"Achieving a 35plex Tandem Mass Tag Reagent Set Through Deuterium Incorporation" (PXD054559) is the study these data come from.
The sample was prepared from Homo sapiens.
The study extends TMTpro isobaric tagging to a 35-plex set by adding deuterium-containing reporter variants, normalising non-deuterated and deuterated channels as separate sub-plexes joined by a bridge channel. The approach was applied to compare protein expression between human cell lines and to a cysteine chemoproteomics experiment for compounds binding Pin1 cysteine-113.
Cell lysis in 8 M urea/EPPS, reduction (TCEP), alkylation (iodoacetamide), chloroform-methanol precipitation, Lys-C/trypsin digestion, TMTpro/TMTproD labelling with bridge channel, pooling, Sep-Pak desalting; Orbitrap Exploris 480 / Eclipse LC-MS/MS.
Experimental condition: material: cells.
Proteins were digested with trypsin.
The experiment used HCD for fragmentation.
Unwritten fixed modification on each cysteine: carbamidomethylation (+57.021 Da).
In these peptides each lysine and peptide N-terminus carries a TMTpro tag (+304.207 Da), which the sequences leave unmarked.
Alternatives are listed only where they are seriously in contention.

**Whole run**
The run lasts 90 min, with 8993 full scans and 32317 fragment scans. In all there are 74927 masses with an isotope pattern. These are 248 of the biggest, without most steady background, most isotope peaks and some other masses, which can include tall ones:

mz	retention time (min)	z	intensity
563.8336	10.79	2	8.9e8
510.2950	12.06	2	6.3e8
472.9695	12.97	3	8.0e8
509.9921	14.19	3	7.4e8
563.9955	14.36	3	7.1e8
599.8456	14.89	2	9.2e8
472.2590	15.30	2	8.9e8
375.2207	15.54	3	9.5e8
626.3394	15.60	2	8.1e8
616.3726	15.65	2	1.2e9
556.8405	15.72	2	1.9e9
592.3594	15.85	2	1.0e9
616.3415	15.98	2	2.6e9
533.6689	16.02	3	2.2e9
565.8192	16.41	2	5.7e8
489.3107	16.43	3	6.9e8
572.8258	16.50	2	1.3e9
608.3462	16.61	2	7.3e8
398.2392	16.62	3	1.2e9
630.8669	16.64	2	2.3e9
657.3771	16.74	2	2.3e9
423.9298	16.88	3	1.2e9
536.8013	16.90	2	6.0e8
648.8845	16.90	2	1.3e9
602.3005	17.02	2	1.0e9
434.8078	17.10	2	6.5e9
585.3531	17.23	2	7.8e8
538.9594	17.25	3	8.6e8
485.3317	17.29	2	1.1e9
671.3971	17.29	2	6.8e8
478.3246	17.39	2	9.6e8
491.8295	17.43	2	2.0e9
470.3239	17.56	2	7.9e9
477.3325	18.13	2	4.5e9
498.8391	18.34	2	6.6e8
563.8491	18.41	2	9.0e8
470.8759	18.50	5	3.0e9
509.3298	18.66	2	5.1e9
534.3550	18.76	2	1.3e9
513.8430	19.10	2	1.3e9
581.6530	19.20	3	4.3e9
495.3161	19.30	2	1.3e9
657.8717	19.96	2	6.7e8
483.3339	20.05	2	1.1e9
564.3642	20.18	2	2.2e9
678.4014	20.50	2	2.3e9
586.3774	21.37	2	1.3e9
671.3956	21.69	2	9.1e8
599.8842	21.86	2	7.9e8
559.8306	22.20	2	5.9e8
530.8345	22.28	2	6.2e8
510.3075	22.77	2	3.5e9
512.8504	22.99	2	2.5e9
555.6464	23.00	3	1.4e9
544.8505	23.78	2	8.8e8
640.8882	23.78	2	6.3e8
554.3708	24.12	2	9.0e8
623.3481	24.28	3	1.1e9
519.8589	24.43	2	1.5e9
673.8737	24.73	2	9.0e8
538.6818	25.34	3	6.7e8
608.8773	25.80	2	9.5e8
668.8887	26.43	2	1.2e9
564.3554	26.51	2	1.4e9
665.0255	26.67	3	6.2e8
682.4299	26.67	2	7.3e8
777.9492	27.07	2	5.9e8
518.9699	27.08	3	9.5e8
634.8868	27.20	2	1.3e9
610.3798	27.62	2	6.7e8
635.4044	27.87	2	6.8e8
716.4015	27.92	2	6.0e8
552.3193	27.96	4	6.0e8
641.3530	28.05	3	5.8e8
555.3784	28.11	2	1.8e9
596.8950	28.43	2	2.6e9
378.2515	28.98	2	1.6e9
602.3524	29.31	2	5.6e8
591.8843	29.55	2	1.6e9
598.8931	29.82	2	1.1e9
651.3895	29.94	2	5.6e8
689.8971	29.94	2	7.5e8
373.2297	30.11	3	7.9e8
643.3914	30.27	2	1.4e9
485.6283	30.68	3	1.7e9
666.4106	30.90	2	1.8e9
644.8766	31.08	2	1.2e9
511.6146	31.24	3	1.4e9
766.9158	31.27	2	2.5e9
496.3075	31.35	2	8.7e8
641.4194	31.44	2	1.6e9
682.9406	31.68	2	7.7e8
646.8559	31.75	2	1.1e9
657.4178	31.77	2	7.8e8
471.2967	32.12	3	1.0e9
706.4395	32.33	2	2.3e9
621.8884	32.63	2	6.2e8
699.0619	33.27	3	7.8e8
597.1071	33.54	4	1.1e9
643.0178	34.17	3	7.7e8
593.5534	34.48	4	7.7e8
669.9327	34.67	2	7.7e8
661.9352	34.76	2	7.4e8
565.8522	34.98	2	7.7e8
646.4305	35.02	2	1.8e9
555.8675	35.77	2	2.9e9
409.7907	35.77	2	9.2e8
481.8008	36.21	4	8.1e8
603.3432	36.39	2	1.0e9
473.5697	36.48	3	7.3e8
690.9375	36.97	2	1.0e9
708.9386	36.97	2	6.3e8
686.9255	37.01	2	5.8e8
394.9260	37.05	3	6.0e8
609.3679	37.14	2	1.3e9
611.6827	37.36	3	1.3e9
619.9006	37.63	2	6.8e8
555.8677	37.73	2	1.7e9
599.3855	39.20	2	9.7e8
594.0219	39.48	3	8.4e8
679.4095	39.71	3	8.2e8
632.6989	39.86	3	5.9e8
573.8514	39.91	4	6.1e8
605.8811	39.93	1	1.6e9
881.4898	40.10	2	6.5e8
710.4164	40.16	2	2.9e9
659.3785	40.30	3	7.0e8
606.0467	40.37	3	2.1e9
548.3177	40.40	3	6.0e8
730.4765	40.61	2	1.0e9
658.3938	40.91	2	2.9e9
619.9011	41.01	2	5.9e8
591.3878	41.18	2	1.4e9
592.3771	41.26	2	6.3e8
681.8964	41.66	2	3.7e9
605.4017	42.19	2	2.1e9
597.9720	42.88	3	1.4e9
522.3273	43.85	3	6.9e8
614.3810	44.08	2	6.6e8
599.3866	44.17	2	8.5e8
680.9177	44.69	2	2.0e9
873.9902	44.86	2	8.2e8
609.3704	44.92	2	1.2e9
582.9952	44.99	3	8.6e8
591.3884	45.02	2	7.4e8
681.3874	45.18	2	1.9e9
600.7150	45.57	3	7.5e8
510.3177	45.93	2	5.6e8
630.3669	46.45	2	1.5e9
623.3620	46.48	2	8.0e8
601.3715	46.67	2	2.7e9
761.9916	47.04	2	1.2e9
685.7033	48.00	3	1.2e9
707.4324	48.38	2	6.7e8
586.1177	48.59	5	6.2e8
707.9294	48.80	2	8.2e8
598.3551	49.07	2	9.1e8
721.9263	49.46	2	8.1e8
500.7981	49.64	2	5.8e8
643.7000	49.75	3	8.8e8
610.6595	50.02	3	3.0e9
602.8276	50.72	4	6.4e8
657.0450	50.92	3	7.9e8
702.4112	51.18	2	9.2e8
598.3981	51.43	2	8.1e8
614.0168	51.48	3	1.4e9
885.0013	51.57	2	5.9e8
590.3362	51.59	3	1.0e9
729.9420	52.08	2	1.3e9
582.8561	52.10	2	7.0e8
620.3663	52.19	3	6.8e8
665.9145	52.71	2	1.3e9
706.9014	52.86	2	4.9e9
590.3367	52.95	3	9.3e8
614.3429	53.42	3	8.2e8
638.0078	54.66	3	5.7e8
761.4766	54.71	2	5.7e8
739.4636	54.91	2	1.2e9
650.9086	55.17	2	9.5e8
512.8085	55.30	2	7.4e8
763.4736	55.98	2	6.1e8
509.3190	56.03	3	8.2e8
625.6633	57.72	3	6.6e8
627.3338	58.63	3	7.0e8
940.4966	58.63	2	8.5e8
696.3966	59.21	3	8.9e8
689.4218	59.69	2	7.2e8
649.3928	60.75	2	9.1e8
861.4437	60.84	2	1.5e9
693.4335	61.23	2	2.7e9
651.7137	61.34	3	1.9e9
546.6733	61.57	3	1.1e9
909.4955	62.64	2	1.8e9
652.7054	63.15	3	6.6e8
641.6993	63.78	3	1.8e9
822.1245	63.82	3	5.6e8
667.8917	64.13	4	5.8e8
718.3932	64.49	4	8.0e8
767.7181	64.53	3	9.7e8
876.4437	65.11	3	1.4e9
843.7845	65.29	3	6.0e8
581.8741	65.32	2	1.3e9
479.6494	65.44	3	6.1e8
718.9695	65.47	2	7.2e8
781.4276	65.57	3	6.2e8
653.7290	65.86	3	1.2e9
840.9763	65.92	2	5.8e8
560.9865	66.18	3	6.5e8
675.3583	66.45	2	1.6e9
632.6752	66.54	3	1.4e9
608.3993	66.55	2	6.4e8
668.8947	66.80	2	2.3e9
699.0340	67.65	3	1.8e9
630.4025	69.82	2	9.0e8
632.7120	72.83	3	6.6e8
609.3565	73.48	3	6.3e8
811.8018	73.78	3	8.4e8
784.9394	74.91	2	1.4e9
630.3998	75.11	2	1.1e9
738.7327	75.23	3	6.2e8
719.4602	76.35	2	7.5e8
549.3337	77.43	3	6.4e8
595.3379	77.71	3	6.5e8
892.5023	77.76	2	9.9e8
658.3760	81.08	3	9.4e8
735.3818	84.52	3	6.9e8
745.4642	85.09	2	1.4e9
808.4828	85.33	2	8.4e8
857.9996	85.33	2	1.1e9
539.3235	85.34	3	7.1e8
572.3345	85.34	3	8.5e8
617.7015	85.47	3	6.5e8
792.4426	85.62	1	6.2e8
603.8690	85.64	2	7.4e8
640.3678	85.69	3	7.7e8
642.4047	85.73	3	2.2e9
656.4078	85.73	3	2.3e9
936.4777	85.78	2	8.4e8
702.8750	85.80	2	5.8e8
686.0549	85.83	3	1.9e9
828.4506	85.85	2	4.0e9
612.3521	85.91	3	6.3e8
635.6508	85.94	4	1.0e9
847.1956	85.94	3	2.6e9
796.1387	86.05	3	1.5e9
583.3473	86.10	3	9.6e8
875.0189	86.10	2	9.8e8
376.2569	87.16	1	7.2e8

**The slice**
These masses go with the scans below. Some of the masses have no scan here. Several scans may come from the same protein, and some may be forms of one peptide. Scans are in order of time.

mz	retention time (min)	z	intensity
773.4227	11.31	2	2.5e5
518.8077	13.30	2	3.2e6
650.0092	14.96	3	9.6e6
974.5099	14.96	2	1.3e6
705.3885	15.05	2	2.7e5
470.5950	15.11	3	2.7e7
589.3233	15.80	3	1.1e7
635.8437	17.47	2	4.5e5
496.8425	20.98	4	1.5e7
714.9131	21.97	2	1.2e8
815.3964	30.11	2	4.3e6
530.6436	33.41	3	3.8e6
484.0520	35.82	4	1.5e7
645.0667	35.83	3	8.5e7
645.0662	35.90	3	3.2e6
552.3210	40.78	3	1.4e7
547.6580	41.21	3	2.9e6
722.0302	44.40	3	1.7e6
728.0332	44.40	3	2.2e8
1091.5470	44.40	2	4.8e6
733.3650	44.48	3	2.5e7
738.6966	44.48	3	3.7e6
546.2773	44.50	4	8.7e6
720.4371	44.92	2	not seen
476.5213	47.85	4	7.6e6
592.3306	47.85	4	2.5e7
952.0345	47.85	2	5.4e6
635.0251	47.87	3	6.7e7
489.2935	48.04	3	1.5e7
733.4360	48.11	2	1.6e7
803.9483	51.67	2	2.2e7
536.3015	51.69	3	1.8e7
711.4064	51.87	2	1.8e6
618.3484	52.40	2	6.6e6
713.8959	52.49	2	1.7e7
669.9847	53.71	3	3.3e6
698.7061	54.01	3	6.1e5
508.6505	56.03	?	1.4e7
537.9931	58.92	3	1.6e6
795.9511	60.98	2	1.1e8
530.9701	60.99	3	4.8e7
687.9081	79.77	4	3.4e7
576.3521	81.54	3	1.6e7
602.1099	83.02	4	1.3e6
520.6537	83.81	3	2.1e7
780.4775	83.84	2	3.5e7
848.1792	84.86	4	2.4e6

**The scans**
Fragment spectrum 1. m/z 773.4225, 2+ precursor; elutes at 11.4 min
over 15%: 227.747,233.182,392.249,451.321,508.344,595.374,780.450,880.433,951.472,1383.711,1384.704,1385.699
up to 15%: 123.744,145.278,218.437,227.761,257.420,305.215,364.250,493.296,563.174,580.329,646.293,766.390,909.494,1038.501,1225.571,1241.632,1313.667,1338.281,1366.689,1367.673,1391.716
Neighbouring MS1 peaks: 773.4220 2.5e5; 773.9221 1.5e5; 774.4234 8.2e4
Fragment ions:
- 451.321: y1
- 508.344: y2
- 595.374: y3
- 780.450: y5
- 909.494: y6
- 392.249: b1
- 493.296: b2
- 580.329: b3
- 766.390: b5
- 880.433: b6
- 951.472: b7
- 1038.501: b8
- 364.250: a1
- 305.215: cleaved tag
Ranked matches:
1. STSGENASGK [99%]
From: Myoferlin (MYOF, Q9NZM1)

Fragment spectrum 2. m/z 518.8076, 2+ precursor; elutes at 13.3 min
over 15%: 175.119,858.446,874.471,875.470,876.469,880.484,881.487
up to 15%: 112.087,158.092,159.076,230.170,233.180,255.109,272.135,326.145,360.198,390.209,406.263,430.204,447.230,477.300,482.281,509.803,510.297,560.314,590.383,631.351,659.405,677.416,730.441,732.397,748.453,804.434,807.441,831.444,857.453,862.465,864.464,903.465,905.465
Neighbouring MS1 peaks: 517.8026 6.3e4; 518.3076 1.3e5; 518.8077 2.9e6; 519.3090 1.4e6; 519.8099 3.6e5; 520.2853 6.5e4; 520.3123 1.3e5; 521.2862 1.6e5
Fragment ions:
- 175.119: y1
- 360.198: y3
- 447.230: y4
- 560.314: y5
- 631.351: y6
- 406.263: b1
- 477.300: b2
- 590.383: b3
- 677.416: b4
- 748.453: b5
- 158.092: y1-NH3
- 272.135: y2-NH3
- 430.204: y4-NH3
- 659.405: b4-H2O
- 730.441: b5-H2O
- 509.803: p-H2O++
- 510.297: p-NH3++
- 112.087: imm(R-NH3)
Ranked matches:
1. TALSANR [99%]
From: Unconventional myosin-Ic (MYO1C, O00159)

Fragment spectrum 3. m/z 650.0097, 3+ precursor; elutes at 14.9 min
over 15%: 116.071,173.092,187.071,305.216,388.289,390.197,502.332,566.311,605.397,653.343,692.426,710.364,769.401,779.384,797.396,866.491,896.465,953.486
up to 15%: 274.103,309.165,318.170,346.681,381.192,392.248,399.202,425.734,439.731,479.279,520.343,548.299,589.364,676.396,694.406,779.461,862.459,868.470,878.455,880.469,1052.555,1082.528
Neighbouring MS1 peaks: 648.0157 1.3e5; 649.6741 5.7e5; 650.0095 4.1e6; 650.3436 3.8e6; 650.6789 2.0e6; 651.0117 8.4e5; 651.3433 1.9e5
Fragment ions:
- 116.071: y1
- 173.092: y2
- 605.397: y3
- 692.426: y4
- 779.461: y5
- 866.491: y6
- 1052.555: y8
- 392.248: b1
- 479.279: b2
- 566.311: b3
- 653.343: b4
- 710.364: b5
- 797.396: b6
- 896.465: b7
- 953.486: b8
- 1082.528: b9
- 548.299: b3-H2O
- 779.384: b6-H2O
- 878.455: b7-H2O
- 769.401: a6
- 868.470: a7
- 187.071: int GE
- 274.103: int GES
- 502.332: int SK-H2O
- 520.343: int SK
- 694.406: int SSSK
- 305.216: cleaved tag
Ranked matches:
1. SSSSGSVGESSSKGP [99%]
From: Keratin, type I cytoskeletal 10 (KRT10, P13645) (or a close relative), a common contaminant

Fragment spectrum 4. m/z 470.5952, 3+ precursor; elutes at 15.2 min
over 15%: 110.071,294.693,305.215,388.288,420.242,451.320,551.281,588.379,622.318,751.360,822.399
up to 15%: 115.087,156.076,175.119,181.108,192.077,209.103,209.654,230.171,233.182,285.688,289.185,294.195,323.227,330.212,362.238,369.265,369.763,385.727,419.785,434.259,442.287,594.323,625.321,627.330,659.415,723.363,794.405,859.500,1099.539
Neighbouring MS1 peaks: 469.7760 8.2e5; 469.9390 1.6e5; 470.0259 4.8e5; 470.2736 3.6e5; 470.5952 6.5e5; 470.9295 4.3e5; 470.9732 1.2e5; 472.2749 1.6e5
Fragment ions:
- 451.320: y1
- 588.379: y2
- 294.693: y2++
- 659.415: y3
- 330.212: y3++
- 859.500: y5
- 420.242: b1
- 551.281: b2
- 622.318: b3
- 751.360: b4
- 822.399: b5
- 385.727: y4-H2O++
- 594.323: a3
- 723.363: a4
- 794.405: a5
- 181.108: int AH-CO
- 209.103: int AH
- 110.071: imm(H)
- 305.215: cleaved tag
Ranked matches:
1. DMAEAHK [99%]
From: 26S proteasome non-ATPase regulatory subunit 9 (PSMD9, O00233)

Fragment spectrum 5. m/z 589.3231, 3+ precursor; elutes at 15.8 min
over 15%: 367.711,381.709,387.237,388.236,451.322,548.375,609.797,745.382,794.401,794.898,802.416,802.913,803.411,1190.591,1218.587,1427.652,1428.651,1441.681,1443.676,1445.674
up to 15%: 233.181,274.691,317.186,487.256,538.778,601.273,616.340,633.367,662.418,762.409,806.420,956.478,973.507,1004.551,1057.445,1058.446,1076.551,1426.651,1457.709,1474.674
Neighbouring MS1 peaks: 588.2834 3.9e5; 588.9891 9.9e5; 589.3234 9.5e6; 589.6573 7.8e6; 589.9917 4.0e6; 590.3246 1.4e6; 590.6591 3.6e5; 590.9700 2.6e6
Fragment ions:
- 451.322: y1
- 548.375: y2
- 274.691: y2++
- 662.418: y3
- 1004.551: y6
- 633.367: b3
- 317.186: b3++
- 762.409: b4
- 381.709: b4++
- 973.507: b6
- 487.256: b6++
- 1218.587: b8
- 609.797: b8++
- 616.340: b3-NH3
- 745.382: b4-NH3
- 956.478: b6-NH3
- 1190.591: a8
Ranked matches:
1. GRDEPNMNPK [99%]
From: Myoferlin (MYOF, Q9NZM1) (or a close relative)

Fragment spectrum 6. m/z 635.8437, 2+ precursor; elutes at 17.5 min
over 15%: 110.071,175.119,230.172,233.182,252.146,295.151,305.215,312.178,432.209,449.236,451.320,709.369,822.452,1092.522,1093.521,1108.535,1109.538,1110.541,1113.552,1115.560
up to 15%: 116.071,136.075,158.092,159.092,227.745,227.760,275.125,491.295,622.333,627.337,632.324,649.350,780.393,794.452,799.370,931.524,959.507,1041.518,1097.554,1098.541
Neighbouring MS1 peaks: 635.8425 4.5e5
Fragment ions:
- 175.119: y1
- 312.178: y2
- 449.236: y3
- 649.350: y5
- 780.393: y6
- 491.295: b1
- 622.333: b2
- 709.369: b3
- 822.452: b4
- 959.507: b5
- 158.092: y1-NH3
- 295.151: y2-NH3
- 432.209: y3-NH3
- 632.324: y5-NH3
- 794.452: a4
- 627.337: p-NH3++
- 275.125: int HH
- 110.071: imm(H)
- 159.092: imm(W)
- 305.215: cleaved tag
Ranked matches:
1. WMSLHHR [99%]
From: Platelet-activating factor acetylhydrolase IB subunit alpha1 (PAFAH1B3, Q15102)

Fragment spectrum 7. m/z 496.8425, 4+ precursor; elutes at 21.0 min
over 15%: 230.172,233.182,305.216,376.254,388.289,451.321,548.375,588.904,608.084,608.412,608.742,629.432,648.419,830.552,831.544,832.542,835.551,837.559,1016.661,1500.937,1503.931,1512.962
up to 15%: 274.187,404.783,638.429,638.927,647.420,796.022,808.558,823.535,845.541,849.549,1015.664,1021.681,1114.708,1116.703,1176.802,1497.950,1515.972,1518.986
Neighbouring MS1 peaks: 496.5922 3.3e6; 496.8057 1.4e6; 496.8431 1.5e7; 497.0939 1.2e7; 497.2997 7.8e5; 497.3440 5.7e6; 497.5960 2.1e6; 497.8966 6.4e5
Fragment ions:
- 451.321: y1
- 548.375: y2
- 1176.802: y5
- 588.904: y5++
- 376.254: b1
- 808.558: b2
- 404.783: b2++
- 305.216: cleaved tag
Ranked matches:
1. AKPVKPK [98%]
From: Histone H1.0 (H1-0, P07305)

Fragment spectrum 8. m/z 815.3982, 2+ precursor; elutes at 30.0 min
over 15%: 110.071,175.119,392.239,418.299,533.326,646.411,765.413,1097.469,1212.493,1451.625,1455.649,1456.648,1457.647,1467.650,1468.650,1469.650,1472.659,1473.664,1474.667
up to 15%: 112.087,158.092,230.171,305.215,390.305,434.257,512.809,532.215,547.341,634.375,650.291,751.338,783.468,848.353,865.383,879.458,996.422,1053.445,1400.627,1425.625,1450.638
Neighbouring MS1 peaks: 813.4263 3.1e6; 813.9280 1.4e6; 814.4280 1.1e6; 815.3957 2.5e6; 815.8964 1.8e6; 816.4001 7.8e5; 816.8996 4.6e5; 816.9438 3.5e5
Fragment ions:
- 175.119: y1
- 650.291: y5
- 751.338: y6
- 865.383: y7
- 996.422: y8
- 1097.469: y9
- 1212.493: y10
- 418.299: b1
- 533.326: b2
- 634.375: b3
- 765.413: b4
- 879.458: b5
- 158.092: y1-NH3
- 532.215: y4-NH3
- 848.353: y7-NH3
- 390.305: a1
- 112.087: imm(R-NH3)
- 305.215: cleaved tag
Ranked matches:
1. LDTMNTTCVDR [99%]
From: Nuclear cap-binding protein subunit 1 (NCBP1, Q09161)

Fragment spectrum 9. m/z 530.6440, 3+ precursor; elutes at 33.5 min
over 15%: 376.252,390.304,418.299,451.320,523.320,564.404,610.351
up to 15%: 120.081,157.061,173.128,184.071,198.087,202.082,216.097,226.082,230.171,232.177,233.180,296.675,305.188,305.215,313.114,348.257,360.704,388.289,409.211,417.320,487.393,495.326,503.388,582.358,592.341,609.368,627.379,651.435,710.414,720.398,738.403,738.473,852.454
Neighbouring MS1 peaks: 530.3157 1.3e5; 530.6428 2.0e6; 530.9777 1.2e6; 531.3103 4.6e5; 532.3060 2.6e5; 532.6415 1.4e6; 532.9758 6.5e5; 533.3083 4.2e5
Fragment ions:
- 451.320: y1
- 564.404: y2
- 651.435: y3
- 738.473: y4
- 376.252: b1
- 523.320: b2
- 610.351: b3
- 852.454: b5
- 592.341: b3-H2O
- 720.398: b4-H2O
- 348.257: a1
- 495.326: a2
- 582.358: a3
- 184.071: int NS-H2O
- 198.087: int SQ-H2O
- 202.082: int NS
- 216.097: int SQ
- 120.081: imm(F)
- 305.215: cleaved tag
Ranked matches:
1. AFSQNSSLK [99%]
From: Zinc finger protein 16 (ZNF16, P17020)

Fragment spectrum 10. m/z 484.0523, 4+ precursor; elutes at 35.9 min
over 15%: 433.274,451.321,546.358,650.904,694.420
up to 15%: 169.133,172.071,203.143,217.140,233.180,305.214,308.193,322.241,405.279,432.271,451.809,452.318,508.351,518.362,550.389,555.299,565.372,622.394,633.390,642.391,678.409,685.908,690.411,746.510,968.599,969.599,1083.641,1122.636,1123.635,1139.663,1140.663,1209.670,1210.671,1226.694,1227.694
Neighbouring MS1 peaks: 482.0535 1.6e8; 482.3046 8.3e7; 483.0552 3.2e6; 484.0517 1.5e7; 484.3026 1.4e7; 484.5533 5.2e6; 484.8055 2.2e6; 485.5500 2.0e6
Fragment ions:
- 451.321: y1
- 550.389: y2
- 746.510: y4
- 451.809: y5++
- 508.351: y6++
- 565.372: y7++
- 622.394: y8++
- 650.904: y9++
- 694.420: y10++
- 433.274: b1
- 546.358: b2
- 633.390: b3
- 690.411: b4
- 642.391: y9-NH3++
- 685.908: y10-NH3++
- 405.279: a1
- 518.362: a2
- 172.071: int GN
- 305.214: cleaved tag
Ranked matches:
1. QLSGNNIRPVVK [99%]
From: Myoferlin (MYOF, Q9NZM1)

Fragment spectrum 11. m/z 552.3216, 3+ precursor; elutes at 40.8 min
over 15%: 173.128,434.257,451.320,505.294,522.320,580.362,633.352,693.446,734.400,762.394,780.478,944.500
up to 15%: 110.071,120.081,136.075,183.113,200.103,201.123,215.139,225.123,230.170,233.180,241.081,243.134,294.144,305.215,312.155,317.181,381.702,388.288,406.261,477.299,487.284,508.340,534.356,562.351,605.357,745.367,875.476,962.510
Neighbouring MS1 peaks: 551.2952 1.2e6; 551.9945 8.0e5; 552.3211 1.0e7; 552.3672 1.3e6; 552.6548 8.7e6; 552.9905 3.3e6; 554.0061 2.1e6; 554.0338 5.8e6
Fragment ions:
- 451.320: y1
- 580.362: y2
- 693.446: y3
- 780.478: y4
- 434.257: b1
- 505.294: b2
- 633.352: b3
- 762.394: b4
- 875.476: b5
- 962.510: b6
- 562.351: y2-H2O
- 487.284: b2-H2O
- 745.367: b4-NH3
- 944.500: b6-H2O
- 406.261: a1
- 477.299: a2
- 605.357: a3
- 734.400: a4
- 173.128: int LS-CO
- 183.113: int LS-H2O
- 200.103: int AQ
- 201.123: int LS
- 215.139: int EL-CO
- 225.123: int EL-H2O
- 243.134: int EL
- 305.215: cleaved tag
Ranked matches:
1. EAQELSLEK [99%]
From: TraB domain-containing protein (TRABD, Q9H4I3)

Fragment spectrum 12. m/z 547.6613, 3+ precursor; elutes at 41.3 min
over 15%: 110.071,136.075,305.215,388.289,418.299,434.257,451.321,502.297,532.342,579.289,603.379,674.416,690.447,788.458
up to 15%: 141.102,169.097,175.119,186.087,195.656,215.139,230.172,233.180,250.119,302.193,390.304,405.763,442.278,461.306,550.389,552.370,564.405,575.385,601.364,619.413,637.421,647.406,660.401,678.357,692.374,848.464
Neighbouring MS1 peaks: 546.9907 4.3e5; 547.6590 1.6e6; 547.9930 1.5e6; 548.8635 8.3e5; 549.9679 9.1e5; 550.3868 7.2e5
Fragment ions:
- 451.321: y1
- 550.389: y2
- 619.413: y3
- 690.447: y4
- 418.299: b1
- 532.342: b2
- 603.379: b3
- 674.416: b4
- 788.458: b5
- 390.304: a1
- 575.385: a3
- 141.102: int S[Dehydrated]V-CO
- 169.097: int S[Dehydrated]V
- 186.087: int NA
- 136.075: imm(Y)
- 305.215: cleaved tag
Ranked matches:
1. INAANYAS[Dehydrated]VK [80%]
From: Putative protein-lysine deacylase ABHD14B (ABHD14B, Q96IU4), if the peptide is right

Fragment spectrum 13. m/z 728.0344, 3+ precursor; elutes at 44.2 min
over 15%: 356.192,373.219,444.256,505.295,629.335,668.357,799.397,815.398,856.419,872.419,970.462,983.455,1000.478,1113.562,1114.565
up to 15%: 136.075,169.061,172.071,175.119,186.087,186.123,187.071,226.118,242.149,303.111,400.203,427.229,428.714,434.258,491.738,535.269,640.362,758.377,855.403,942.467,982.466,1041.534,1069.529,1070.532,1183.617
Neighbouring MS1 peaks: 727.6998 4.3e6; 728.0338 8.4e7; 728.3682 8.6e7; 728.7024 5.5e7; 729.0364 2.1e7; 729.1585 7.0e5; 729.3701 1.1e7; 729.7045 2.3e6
Fragment ions:
- 175.119: y1
- 373.219: y3
- 444.256: y4
- 629.335: y6
- 758.377: y7
- 815.398: y8
- 872.419: y9
- 1000.478: y10
- 1113.562: y11
- 434.258: b1
- 505.295: b2
- 668.357: b3
- 799.397: b4
- 856.419: b5
- 970.462: b6
- 1069.529: b7
- 356.192: y3-NH3
- 427.229: y4-NH3
- 982.466: y10-H2O
- 983.455: y10-NH3
- 491.738: y10-H2O++
- 640.362: a3
- 942.467: a6
- 1041.534: a7
- 169.061: int GE-H2O
- 172.071: int GN
- 186.087: int QG
- 187.071: int GE
- 242.149: int LQ
- 303.111: int MGN
- 136.075: imm(Y)
- 1070.532: b7 M+1
- 1114.565: y11 M+1
Ranked matches:
1. EAYMGNVLQGGEGQAPTR [99%]
From: Acetyl-CoA acetyltransferase, mitochondrial (ACAT1, P24752)

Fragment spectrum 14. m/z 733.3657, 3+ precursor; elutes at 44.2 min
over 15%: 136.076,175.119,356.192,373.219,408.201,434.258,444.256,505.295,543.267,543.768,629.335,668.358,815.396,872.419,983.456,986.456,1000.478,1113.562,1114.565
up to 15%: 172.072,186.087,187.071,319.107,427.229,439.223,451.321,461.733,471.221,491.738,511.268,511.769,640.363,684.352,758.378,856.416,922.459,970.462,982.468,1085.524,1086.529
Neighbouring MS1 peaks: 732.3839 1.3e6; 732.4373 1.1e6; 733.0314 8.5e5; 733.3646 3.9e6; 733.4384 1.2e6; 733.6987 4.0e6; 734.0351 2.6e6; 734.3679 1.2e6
Relative to scan 13, the neutral mass is about 15.99 Da heavier. Shared peaks include that scan's b3, y1, y3, y4, y6, y7, y10 and y11. Moved by the same mass: scan 13's b4 to 815.396, b5 to 872.419, b6 to 986.456, b7 to 1085.524.
Fragment ions:
- 175.119: y1
- 373.219: y3
- 444.256: y4
- 629.335: y6
- 758.378: y7
- 408.201: y8++
- 1000.478: y10
- 1113.562: y11
- 434.258: b1
- 505.295: b2
- 668.358: b3
- 815.396: b4
- 872.419: b5
- 986.456: b6
- 1085.524: b7
- 356.192: y3-NH3
- 427.229: y4-NH3
- 982.468: y10-H2O
- 983.456: y10-NH3
- 491.738: y10-H2O++
- 922.459: b6-CH4SO
- 640.363: a3
- 172.072: int GN
- 186.087: int QG
- 187.071: int GE
- 319.107: int M[Oxidation]GN
- 136.076: imm(Y)
- 1086.529: b7 M+1
- 1114.565: y11 M+1
Ranked matches:
1. EAYM[Oxidation]GNVLQGGEGQAPTR [99%]
From: Acetyl-CoA acetyltransferase, mitochondrial (ACAT1, P24752)

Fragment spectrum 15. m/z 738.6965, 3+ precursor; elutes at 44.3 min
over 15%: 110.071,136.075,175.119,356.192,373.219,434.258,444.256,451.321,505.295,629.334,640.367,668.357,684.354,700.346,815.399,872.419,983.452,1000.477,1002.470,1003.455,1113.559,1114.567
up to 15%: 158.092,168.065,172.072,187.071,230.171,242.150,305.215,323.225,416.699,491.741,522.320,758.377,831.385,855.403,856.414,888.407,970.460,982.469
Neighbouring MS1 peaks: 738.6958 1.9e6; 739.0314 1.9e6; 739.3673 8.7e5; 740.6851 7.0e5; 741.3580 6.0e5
Relative to scan 13, this peptide measures about 31.99 Da heavier. The peaks in common include that scan's y3, y4, y6, y7, y8, y9, y10 and y11. Shifted by that mass: that scan's b4 to 831.385, b5 to 888.407.
Fragment ions:
- 175.119: y1
- 373.219: y3
- 444.256: y4
- 629.334: y6
- 758.377: y7
- 815.399: y8
- 872.419: y9
- 1000.477: y10
- 1113.559: y11
- 855.403: y16++
- 434.258: b1
- 505.295: b2
- 668.357: b3
- 831.385: b4
- 888.407: b5
- 158.092: y1-NH3
- 356.192: y3-NH3
- 982.469: y10-H2O
- 983.452: y10-NH3
- 491.741: y10-H2O++
- 640.367: a3
- 172.072: int GN
- 187.071: int GE
- 242.150: int LQ
- 136.075: imm(Y)
- 305.215: cleaved tag
- 1114.567: y11 M+1
Ranked matches:
1. EAYM[Dioxidation]GNVLQGGEGQAPTR [85%]
From: Acetyl-CoA acetyltransferase, mitochondrial (ACAT1, P24752)

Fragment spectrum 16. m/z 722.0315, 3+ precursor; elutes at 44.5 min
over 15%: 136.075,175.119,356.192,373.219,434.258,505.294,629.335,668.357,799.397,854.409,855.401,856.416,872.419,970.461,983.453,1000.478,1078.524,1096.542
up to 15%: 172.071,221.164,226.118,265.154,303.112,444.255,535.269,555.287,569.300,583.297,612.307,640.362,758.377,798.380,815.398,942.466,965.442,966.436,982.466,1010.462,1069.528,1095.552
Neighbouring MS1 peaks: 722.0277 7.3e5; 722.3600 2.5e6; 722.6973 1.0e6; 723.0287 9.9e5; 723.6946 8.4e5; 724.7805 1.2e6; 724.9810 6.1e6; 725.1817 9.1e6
Fragment ions: none
Ranked matches: unknown

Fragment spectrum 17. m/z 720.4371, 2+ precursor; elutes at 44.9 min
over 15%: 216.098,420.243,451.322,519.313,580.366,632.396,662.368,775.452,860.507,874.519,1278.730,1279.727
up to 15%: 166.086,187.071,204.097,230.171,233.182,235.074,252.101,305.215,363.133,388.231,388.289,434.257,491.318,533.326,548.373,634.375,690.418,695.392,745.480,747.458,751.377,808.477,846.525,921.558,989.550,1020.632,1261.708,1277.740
Fragment ions:
- 451.322: y1
- 580.366: y2
- 695.392: y3
- 808.477: y4
- 921.558: y5
- 1020.632: y6
- 420.243: b1
- 519.313: b2
- 632.396: b3
- 745.480: b4
- 860.507: b5
- 989.550: b6
- 491.318: a2
- 305.215: cleaved tag
Ranked matches:
1. DVILDEK [99%]
From: Myoferlin (MYOF, Q9NZM1)

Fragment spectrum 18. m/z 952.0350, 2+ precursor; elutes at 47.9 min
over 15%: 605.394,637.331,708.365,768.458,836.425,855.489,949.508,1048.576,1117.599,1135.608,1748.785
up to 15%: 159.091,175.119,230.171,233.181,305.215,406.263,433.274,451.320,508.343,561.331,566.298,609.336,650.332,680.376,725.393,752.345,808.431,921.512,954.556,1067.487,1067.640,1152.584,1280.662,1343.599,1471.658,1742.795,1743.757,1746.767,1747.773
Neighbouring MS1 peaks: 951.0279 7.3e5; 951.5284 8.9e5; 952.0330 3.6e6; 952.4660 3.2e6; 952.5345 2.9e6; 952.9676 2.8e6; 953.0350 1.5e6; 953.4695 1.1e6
Fragment ions:
- 451.320: y1
- 508.343: y2
- 605.394: y3
- 768.458: y4
- 855.489: y5
- 954.556: y6
- 1067.640: y7
- 406.263: b1
- 566.298: b2
- 637.331: b3
- 708.365: b4
- 836.425: b5
- 949.508: b6
- 1048.576: b7
- 1135.608: b8
- 1117.599: b8-H2O
- 1280.662: b9-H2O
- 609.336: a3
- 680.376: a4
- 808.431: a5
- 921.512: a6
- 305.215: cleaved tag
Ranked matches:
1. TCAAQLVSYPGK [99%]
From: Nuclear cap-binding protein subunit 1 (NCBP1, Q09161)
Further peaks fit a co-eluting peptide: QQFESVEWYNNR, 2+, precursor 952.47. Ions: y1 175.119, b2 561.331, y5 752.345, y8 1067.487, b7 1152.584, y10 1343.599, y11 1471.658

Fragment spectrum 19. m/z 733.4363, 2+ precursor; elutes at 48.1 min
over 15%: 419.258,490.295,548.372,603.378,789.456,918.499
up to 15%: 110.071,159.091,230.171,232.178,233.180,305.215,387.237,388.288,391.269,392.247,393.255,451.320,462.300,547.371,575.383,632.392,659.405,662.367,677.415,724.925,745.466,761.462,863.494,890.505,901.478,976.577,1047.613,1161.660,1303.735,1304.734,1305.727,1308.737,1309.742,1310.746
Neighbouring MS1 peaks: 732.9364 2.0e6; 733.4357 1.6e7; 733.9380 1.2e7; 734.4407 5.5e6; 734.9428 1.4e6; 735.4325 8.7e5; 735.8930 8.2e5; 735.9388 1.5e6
Fragment ions:
- 451.320: y1
- 548.372: y2
- 677.415: y3
- 863.494: y4
- 976.577: y5
- 1047.613: y6
- 419.258: b1
- 490.295: b2
- 603.378: b3
- 789.456: b4
- 918.499: b5
- 659.405: y3-H2O
- 901.478: b5-NH3
- 462.300: a2
- 575.383: a3
- 761.462: a4
- 890.505: a5
- 724.925: p-NH3++
- 159.091: imm(W)
- 305.215: cleaved tag
Ranked matches:
1. NALWEPK [99%]
From: Nuclear nucleic acid-binding protein C1D (C1D, Q13901)

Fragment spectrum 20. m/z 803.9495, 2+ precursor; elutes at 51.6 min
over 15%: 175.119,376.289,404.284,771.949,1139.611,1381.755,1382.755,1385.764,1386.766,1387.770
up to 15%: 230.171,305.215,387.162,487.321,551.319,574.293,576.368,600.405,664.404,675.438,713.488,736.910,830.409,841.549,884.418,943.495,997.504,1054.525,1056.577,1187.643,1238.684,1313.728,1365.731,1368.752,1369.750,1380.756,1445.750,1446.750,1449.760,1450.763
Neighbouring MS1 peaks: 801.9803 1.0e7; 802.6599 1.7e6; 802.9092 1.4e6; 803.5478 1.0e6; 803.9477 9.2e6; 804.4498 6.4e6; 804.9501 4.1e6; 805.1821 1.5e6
Fragment ions:
- 175.119: y1
- 574.293: y5
- 830.409: y7
- 943.495: y8
- 1056.577: y9
- 404.284: b1
- 551.319: b2
- 664.404: b3
- 387.162: y3-NH3
- 1139.611: y10-CH4SO
- 487.321: b2-CH4SO
- 600.405: b3-CH4SO
- 713.488: b4-CH4SO
- 841.549: b5-CH4SO
- 376.289: a1
- 771.949: p-CH4SO++
- 305.215: cleaved tag
Ranked matches:
1. VM[Oxidation]LLQQGLNDR [99%]
From: Condensin complex subunit 3 (NCAPG, Q9BPX3)

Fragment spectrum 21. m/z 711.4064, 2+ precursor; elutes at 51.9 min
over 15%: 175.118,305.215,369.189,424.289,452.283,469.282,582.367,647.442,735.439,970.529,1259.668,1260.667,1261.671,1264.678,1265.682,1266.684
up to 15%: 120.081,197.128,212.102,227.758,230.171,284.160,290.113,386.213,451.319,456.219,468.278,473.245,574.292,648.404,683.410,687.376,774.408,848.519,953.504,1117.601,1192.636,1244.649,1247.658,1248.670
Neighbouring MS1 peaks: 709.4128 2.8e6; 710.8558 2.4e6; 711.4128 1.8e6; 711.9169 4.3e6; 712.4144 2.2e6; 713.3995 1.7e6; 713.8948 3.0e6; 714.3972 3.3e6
Fragment ions:
- 175.118: y1
- 386.213: y3
- 473.245: y4
- 574.292: y5
- 687.376: y6
- 774.408: y7
- 970.529: y9
- 452.283: b1
- 648.404: b3
- 735.439: b4
- 848.519: b5
- 369.189: y3-NH3
- 456.219: y4-NH3
- 953.504: y9-NH3
- 424.289: a1
- 284.160: int PVS
- 120.081: imm(F)
- 305.215: cleaved tag
Ranked matches:
1. FPVSITSPNR [99%]
From: Putative Polycomb group protein ASXL2 (ASXL2, Q76L83)

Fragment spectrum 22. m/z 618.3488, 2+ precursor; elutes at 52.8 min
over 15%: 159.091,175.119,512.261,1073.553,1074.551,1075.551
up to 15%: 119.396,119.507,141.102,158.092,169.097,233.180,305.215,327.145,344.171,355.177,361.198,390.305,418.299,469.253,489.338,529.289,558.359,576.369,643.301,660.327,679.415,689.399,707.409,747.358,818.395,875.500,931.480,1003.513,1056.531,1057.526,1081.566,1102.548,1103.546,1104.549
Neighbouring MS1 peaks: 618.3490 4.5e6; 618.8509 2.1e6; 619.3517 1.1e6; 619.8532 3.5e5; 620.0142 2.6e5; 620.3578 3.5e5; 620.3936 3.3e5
Fragment ions:
- 175.119: y1
- 361.198: y2
- 529.289: y4
- 660.327: y5
- 747.358: y6
- 818.395: y7
- 418.299: b1
- 489.338: b2
- 576.369: b3
- 707.409: b4
- 875.500: b6
- 158.092: y1-NH3
- 344.171: y2-NH3
- 512.261: y4-NH3
- 643.301: y5-NH3
- 558.359: b3-H2O
- 689.399: b4-H2O
- 390.305: a1
- 679.415: a4
- 355.177: int PAW
- 159.091: imm(W)
- 305.215: cleaved tag
Ranked matches:
1. LASMPAWR [99%]
From: Espin (ESPN, B1AK53)

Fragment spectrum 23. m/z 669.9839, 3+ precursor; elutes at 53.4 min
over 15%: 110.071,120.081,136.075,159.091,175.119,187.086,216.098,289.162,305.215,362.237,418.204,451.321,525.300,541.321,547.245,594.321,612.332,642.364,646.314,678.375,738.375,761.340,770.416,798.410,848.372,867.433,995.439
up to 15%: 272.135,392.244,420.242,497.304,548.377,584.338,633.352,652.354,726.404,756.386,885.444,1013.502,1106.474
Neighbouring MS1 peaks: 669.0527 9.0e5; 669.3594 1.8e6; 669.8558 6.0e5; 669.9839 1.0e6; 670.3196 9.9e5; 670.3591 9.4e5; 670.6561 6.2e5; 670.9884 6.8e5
Fragment ions:
- 175.119: y1
- 289.162: y2
- 418.204: y3
- 547.245: y4
- 646.314: y5
- 761.340: y6
- 848.372: y7
- 995.439: y8
- 362.237: b1
- 525.300: b2
- 612.332: b3
- 798.410: b4
- 885.444: b5
- 1013.502: b6
- 272.135: y2-NH3
- 1106.474: y9-NH3
- 594.321: b3-H2O
- 867.433: b5-H2O
- 497.304: a2
- 584.338: a3
- 770.416: a4
- 216.098: int SQ
- 120.081: imm(F)
- 136.075: imm(Y)
- 159.091: imm(W)
- 305.215: cleaved tag
Ranked matches:
1. GYSWSQFSDVEENR [99%]
From: Bcl-2-like protein 1 (BCL2L1, Q07817)

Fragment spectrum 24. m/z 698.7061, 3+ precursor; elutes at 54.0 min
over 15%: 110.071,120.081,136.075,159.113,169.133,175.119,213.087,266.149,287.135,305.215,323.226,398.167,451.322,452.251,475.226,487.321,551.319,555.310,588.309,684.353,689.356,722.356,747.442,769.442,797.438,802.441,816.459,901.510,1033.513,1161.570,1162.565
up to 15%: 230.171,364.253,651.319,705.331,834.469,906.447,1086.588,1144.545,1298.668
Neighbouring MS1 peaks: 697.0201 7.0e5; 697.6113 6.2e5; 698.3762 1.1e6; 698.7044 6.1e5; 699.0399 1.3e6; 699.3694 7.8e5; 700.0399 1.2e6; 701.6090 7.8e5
Fragment ions: none
Ranked matches: no reliable match

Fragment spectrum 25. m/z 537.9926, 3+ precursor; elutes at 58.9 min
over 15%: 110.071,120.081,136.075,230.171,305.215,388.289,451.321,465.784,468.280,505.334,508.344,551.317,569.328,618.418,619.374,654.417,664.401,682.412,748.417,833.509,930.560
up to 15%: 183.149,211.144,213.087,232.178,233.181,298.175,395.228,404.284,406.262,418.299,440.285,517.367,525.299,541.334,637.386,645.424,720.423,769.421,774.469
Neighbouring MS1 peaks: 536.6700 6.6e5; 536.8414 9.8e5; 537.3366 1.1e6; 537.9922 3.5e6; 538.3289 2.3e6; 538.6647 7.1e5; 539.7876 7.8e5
Fragment ions:
- 451.321: y1
- 508.344: y2
- 637.386: y3
- 720.423: y4
- 833.509: y5
- 930.560: y6
- 465.784: y6++
- 468.280: b1
- 569.328: b2
- 682.412: b3
- 619.374: y3-H2O
- 551.317: b2-H2O
- 664.401: b3-H2O
- 440.285: a1
- 541.334: a2
- 654.417: a3
- 183.149: int LP-CO
- 211.144: int LP
- 213.087: int T[Dehydrated]E
- 136.075: imm(Y)
- 305.215: cleaved tag
Ranked matches:
1. YTLPLT[Dehydrated]EGK [85%]
From: Myoferlin (MYOF, Q9NZM1)

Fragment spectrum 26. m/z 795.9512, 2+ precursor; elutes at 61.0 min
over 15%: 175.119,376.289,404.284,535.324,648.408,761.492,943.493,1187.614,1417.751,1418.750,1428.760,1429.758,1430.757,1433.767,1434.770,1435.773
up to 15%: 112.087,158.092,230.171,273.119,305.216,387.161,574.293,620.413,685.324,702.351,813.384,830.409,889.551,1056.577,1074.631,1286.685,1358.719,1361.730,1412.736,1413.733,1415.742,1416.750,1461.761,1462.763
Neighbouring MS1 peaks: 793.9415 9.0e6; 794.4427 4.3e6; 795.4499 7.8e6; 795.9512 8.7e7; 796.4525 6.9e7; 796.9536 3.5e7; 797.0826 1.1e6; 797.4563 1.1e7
Compared with scan 20, the neutral mass is about 16.00 Da lighter. Recurring here: that scan's b1, y1, y5, y7, y8 and y9. Shifted by that mass: scan 20's b2 to 535.324, b3 to 648.408.
Fragment ions:
- 175.119: y1
- 574.293: y5
- 702.351: y6
- 830.409: y7
- 943.493: y8
- 1056.577: y9
- 1187.614: y10
- 404.284: b1
- 535.324: b2
- 648.408: b3
- 761.492: b4
- 889.551: b5
- 1074.631: b7
- 158.092: y1-NH3
- 273.119: y2-NH3
- 387.161: y3-NH3
- 685.324: y6-NH3
- 813.384: y7-NH3
- 376.289: a1
- 620.413: a3
- 112.087: imm(R-NH3)
- 305.216: cleaved tag
Ranked matches:
1. VMLLQQGLNDR [99%]
From: Condensin complex subunit 3 (NCAPG, Q9BPX3)

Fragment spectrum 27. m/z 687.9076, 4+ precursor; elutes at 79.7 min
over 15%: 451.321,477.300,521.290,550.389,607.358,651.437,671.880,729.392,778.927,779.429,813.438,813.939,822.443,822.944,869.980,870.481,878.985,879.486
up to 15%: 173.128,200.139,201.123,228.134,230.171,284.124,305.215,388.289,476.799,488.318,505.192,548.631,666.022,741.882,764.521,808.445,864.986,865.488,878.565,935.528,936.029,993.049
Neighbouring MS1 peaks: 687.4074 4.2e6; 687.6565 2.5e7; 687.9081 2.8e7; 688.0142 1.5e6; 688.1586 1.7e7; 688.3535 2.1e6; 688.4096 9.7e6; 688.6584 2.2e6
Fragment ions:
- 451.321: y1
- 550.389: y2
- 651.437: y3
- 764.521: y4
- 878.565: y5
- 521.290: b2
- 477.300: b3++
- 607.358: b5++
- 671.880: b6++
- 729.392: b7++
- 778.927: b8++
- 822.443: b9++
- 878.985: b10++
- 935.528: b11++
- 813.438: b9-H2O++
- 869.980: b10-H2O++
- 870.481: b10-NH3++
- 173.128: int SI-CO
- 200.139: int IN-CO
- 201.123: int SI
- 228.134: int IN
- 505.192: int PYED
- 305.215: cleaved tag
- 779.429: b8++ M+1
- 813.939: b9-H2O++ M+1
- 822.944: b9++ M+1
- 879.486: b10++ M+1
- 936.029: b11++ M+1
Ranked matches:
1. TDKPYEDVSIINITVK at M+1 [99%]
From: Peptidylprolyl isomerase domain and WD repeat-containing protein 1 (PPWD1, Q96BP3)

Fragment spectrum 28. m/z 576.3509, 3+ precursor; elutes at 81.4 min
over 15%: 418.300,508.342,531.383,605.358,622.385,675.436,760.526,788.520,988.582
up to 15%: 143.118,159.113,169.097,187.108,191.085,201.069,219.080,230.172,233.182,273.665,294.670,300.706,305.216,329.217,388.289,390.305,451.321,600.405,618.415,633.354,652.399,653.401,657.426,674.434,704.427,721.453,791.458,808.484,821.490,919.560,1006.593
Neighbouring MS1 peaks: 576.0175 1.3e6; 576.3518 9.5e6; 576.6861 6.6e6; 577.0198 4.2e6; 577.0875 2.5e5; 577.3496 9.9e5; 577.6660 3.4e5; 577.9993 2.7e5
Fragment ions:
- 451.321: y1
- 508.342: y2
- 622.385: y3
- 721.453: y4
- 808.484: y5
- 418.300: b1
- 531.383: b2
- 618.415: b3
- 675.436: b4
- 788.520: b5
- 919.560: b6
- 1006.593: b7
- 605.358: y3-NH3
- 704.427: y4-NH3
- 791.458: y5-NH3
- 600.405: b3-H2O
- 657.426: b4-H2O
- 988.582: b7-H2O
- 390.305: a1
- 760.526: a5
- 159.113: int SV-CO
- 169.097: int SV-H2O
- 187.108: int SV
- 191.085: int MS-CO
- 201.069: int MS-H2O
- 219.080: int MS
- 305.216: cleaved tag
Ranked matches:
1. ILSGIMSVNGK [99%]
From: Rab GDP dissociation inhibitor alpha (GDI1, P31150) (or a close relative)

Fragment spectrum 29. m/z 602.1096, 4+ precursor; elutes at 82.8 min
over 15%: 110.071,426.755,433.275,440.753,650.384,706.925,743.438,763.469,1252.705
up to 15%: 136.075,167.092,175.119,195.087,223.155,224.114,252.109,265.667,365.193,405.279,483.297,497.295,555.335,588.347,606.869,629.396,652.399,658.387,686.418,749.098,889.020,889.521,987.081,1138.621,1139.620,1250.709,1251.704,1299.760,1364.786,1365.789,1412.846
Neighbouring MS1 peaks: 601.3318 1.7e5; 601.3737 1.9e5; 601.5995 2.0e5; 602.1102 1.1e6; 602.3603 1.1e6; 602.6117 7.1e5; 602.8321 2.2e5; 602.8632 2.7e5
Fragment ions:
- 175.119: y1
- 606.869: y7++
- 1299.760: y8
- 650.384: y8++
- 1412.846: y9
- 706.925: y9++
- 763.469: y10++
- 889.020: y13++
- 987.081: y15++
- 658.387: y15+++
- 433.275: b2
- 629.396: b4
- 686.418: b5
- 743.438: b6
- 440.753: b7++
- 497.295: b8++
- 588.347: b10-H2O++
- 405.279: a2
- 167.092: int GH-CO
- 195.087: int GH
- 252.109: int GGH
- 365.193: int GGHI
- 110.071: imm(H)
- 136.075: imm(Y)
- 889.521: y13++ M+1
Ranked matches:
1. GAPVGGHILSYLLEKSR [99%]
From: Unconventional myosin-Ic (MYO1C, O00159)

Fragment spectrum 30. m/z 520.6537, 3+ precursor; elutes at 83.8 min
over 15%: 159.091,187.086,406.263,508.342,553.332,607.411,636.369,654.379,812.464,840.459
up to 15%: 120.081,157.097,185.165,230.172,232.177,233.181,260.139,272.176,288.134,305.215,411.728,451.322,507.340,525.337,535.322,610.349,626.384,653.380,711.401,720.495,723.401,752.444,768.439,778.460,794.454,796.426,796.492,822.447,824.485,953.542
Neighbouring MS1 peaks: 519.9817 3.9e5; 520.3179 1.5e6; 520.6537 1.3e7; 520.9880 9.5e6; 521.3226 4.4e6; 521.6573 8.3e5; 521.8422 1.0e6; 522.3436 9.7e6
Fragment ions:
- 451.322: y1
- 508.342: y2
- 607.411: y3
- 720.495: y4
- 406.263: b1
- 553.332: b2
- 654.379: b3
- 840.459: b4
- 953.542: b5
- 535.322: b2-H2O
- 636.369: b3-H2O
- 822.447: b4-H2O
- 525.337: a2
- 626.384: a3
- 812.464: a4
- 157.097: int VG
- 260.139: int TW-CO
- 288.134: int TW
- 120.081: imm(F)
- 159.091: imm(W)
- 305.215: cleaved tag
Ranked matches:
1. TFTWLVGK [99%]
From: Unconventional myosin-Ic (MYO1C, O00159)

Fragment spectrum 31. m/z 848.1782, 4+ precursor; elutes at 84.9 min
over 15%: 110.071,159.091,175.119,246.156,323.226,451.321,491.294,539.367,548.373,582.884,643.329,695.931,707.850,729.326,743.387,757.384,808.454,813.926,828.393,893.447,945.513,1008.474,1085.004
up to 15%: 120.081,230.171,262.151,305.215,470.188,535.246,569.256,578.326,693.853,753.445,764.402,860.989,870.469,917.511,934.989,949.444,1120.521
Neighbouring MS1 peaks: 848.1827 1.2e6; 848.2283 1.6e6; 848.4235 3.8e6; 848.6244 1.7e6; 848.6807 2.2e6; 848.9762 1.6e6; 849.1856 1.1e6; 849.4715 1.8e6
Fragment ions:
- 451.321: y1
- 548.373: y2
- 539.367: y4++
- 582.884: y5++
- 695.931: y7++
- 753.445: y8++
- 860.989: y10++
- 491.294: b1
- 578.326: b2
- 764.402: b3
- 893.447: b4
- 1008.474: b5
- 470.188: int QDPE
- 159.091: imm(W)
- 305.215: cleaved tag
Ranked matches:
1. WSWEDWSDCLSQDPESPKPK [99%]
From: Nuclear cap-binding protein subunit 1 (NCBP1, Q09161)

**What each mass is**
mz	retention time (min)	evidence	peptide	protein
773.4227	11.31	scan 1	STSGENASGK	MYOF
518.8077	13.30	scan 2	TALSANR	MYO1C
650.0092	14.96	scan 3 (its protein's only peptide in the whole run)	SSSSGSVGESSSKGP	KRT10 (or a close relative), a contaminant (rests on one peptide)
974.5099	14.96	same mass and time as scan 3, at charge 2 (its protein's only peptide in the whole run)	SSSSGSVGESSSKGP	KRT10 (or a close relative), a contaminant (rests on one peptide)
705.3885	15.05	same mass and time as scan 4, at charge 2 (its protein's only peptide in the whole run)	DMAEAHK	PSMD9 (rests on one peptide)
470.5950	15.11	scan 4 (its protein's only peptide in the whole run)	DMAEAHK	PSMD9 (rests on one peptide)
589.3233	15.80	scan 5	GRDEPNMNPK	MYOF (or a close relative)
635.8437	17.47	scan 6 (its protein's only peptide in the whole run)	WMSLHHR	PAFAH1B3 (rests on one peptide)
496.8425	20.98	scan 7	AKPVKPK	H1-0
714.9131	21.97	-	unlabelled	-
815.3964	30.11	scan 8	LDTMNTTCVDR	NCBP1
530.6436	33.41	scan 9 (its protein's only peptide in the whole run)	AFSQNSSLK	ZNF16 (rests on one peptide)
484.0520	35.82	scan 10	QLSGNNIRPVVK	MYOF
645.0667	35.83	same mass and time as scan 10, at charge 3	QLSGNNIRPVVK	MYOF
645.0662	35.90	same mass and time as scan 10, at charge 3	QLSGNNIRPVVK	MYOF
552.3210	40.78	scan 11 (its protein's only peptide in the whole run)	EAQELSLEK	TRABD (rests on one peptide)
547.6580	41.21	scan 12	INAANYAS[Dehydrated]VK (uncertain)	ABHD14B, if the peptide is right
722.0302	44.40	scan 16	unlabelled	-
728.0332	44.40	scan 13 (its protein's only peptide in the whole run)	EAYMGNVLQGGEGQAPTR	ACAT1 (rests on one peptide)
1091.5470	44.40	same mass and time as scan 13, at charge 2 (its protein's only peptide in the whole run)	EAYMGNVLQGGEGQAPTR	ACAT1 (rests on one peptide)
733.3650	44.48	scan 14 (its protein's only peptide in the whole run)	EAYM[Oxidation]GNVLQGGEGQAPTR	ACAT1 (rests on one peptide)
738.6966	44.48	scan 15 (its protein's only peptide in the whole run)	EAYM[Dioxidation]GNVLQGGEGQAPTR	ACAT1 (rests on one peptide)
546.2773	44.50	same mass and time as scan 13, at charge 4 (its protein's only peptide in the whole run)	EAYMGNVLQGGEGQAPTR	ACAT1 (rests on one peptide)
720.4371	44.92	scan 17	DVILDEK	MYOF
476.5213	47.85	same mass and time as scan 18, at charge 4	TCAAQLVSYPGK	NCBP1
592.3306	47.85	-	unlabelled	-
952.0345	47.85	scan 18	TCAAQLVSYPGK	NCBP1
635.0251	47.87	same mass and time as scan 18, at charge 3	TCAAQLVSYPGK	NCBP1
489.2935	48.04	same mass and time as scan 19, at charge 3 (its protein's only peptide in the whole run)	NALWEPK	C1D (rests on one peptide)
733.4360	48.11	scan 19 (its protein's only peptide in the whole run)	NALWEPK	C1D (rests on one peptide)
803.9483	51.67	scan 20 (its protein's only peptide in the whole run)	VM[Oxidation]LLQQGLNDR	NCAPG (rests on one peptide)
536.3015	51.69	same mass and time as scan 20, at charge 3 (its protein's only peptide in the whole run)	VM[Oxidation]LLQQGLNDR	NCAPG (rests on one peptide)
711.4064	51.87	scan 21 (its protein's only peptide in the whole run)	FPVSITSPNR	ASXL2 (rests on one peptide)
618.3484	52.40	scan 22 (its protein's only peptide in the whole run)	LASMPAWR	ESPN (rests on one peptide)
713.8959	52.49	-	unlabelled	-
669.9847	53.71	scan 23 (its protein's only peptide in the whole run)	GYSWSQFSDVEENR	BCL2L1 (rests on one peptide)
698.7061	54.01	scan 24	unlabelled	-
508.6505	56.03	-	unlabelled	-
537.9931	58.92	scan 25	YTLPLT[Dehydrated]EGK	MYOF
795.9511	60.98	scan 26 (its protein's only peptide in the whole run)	VMLLQQGLNDR	NCAPG (rests on one peptide)
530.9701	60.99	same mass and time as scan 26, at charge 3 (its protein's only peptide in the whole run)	VMLLQQGLNDR	NCAPG (rests on one peptide)
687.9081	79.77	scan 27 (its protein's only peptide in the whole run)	TDKPYEDVSIINITVK at M+1	PPWD1 (rests on one peptide)
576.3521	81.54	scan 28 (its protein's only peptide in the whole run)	ILSGIMSVNGK	GDI1 (or a close relative) (rests on one peptide)
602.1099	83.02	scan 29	GAPVGGHILSYLLEKSR	MYO1C
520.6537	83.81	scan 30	TFTWLVGK	MYO1C
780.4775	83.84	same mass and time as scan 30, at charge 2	TFTWLVGK	MYO1C
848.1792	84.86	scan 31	WSWEDWSDCLSQDPESPKPK	NCBP1

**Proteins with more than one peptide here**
- Scans 1, 5, 10, 17 and 25: 5 peptides of Myoferlin (MYOF, Q9NZM1). These scans cover residues 210-221, 704-712, 799-808, 1799-1805 and 1986-1995 of its 2061 residues. 1 of the peptides could also come from a close relative.
- Scans 2, 29 and 30: 3 peptides of Unconventional myosin-Ic (MYO1C, O00159). These scans cover residues 210-226, 389-396 and 1006-1012 of its 1063 residues.
- Scans 8, 18 and 31: 3 peptides of Nuclear cap-binding protein subunit 1 (NCBP1, Q09161). These scans cover residues 331-342, 402-412 and 428-447 of its 790 residues.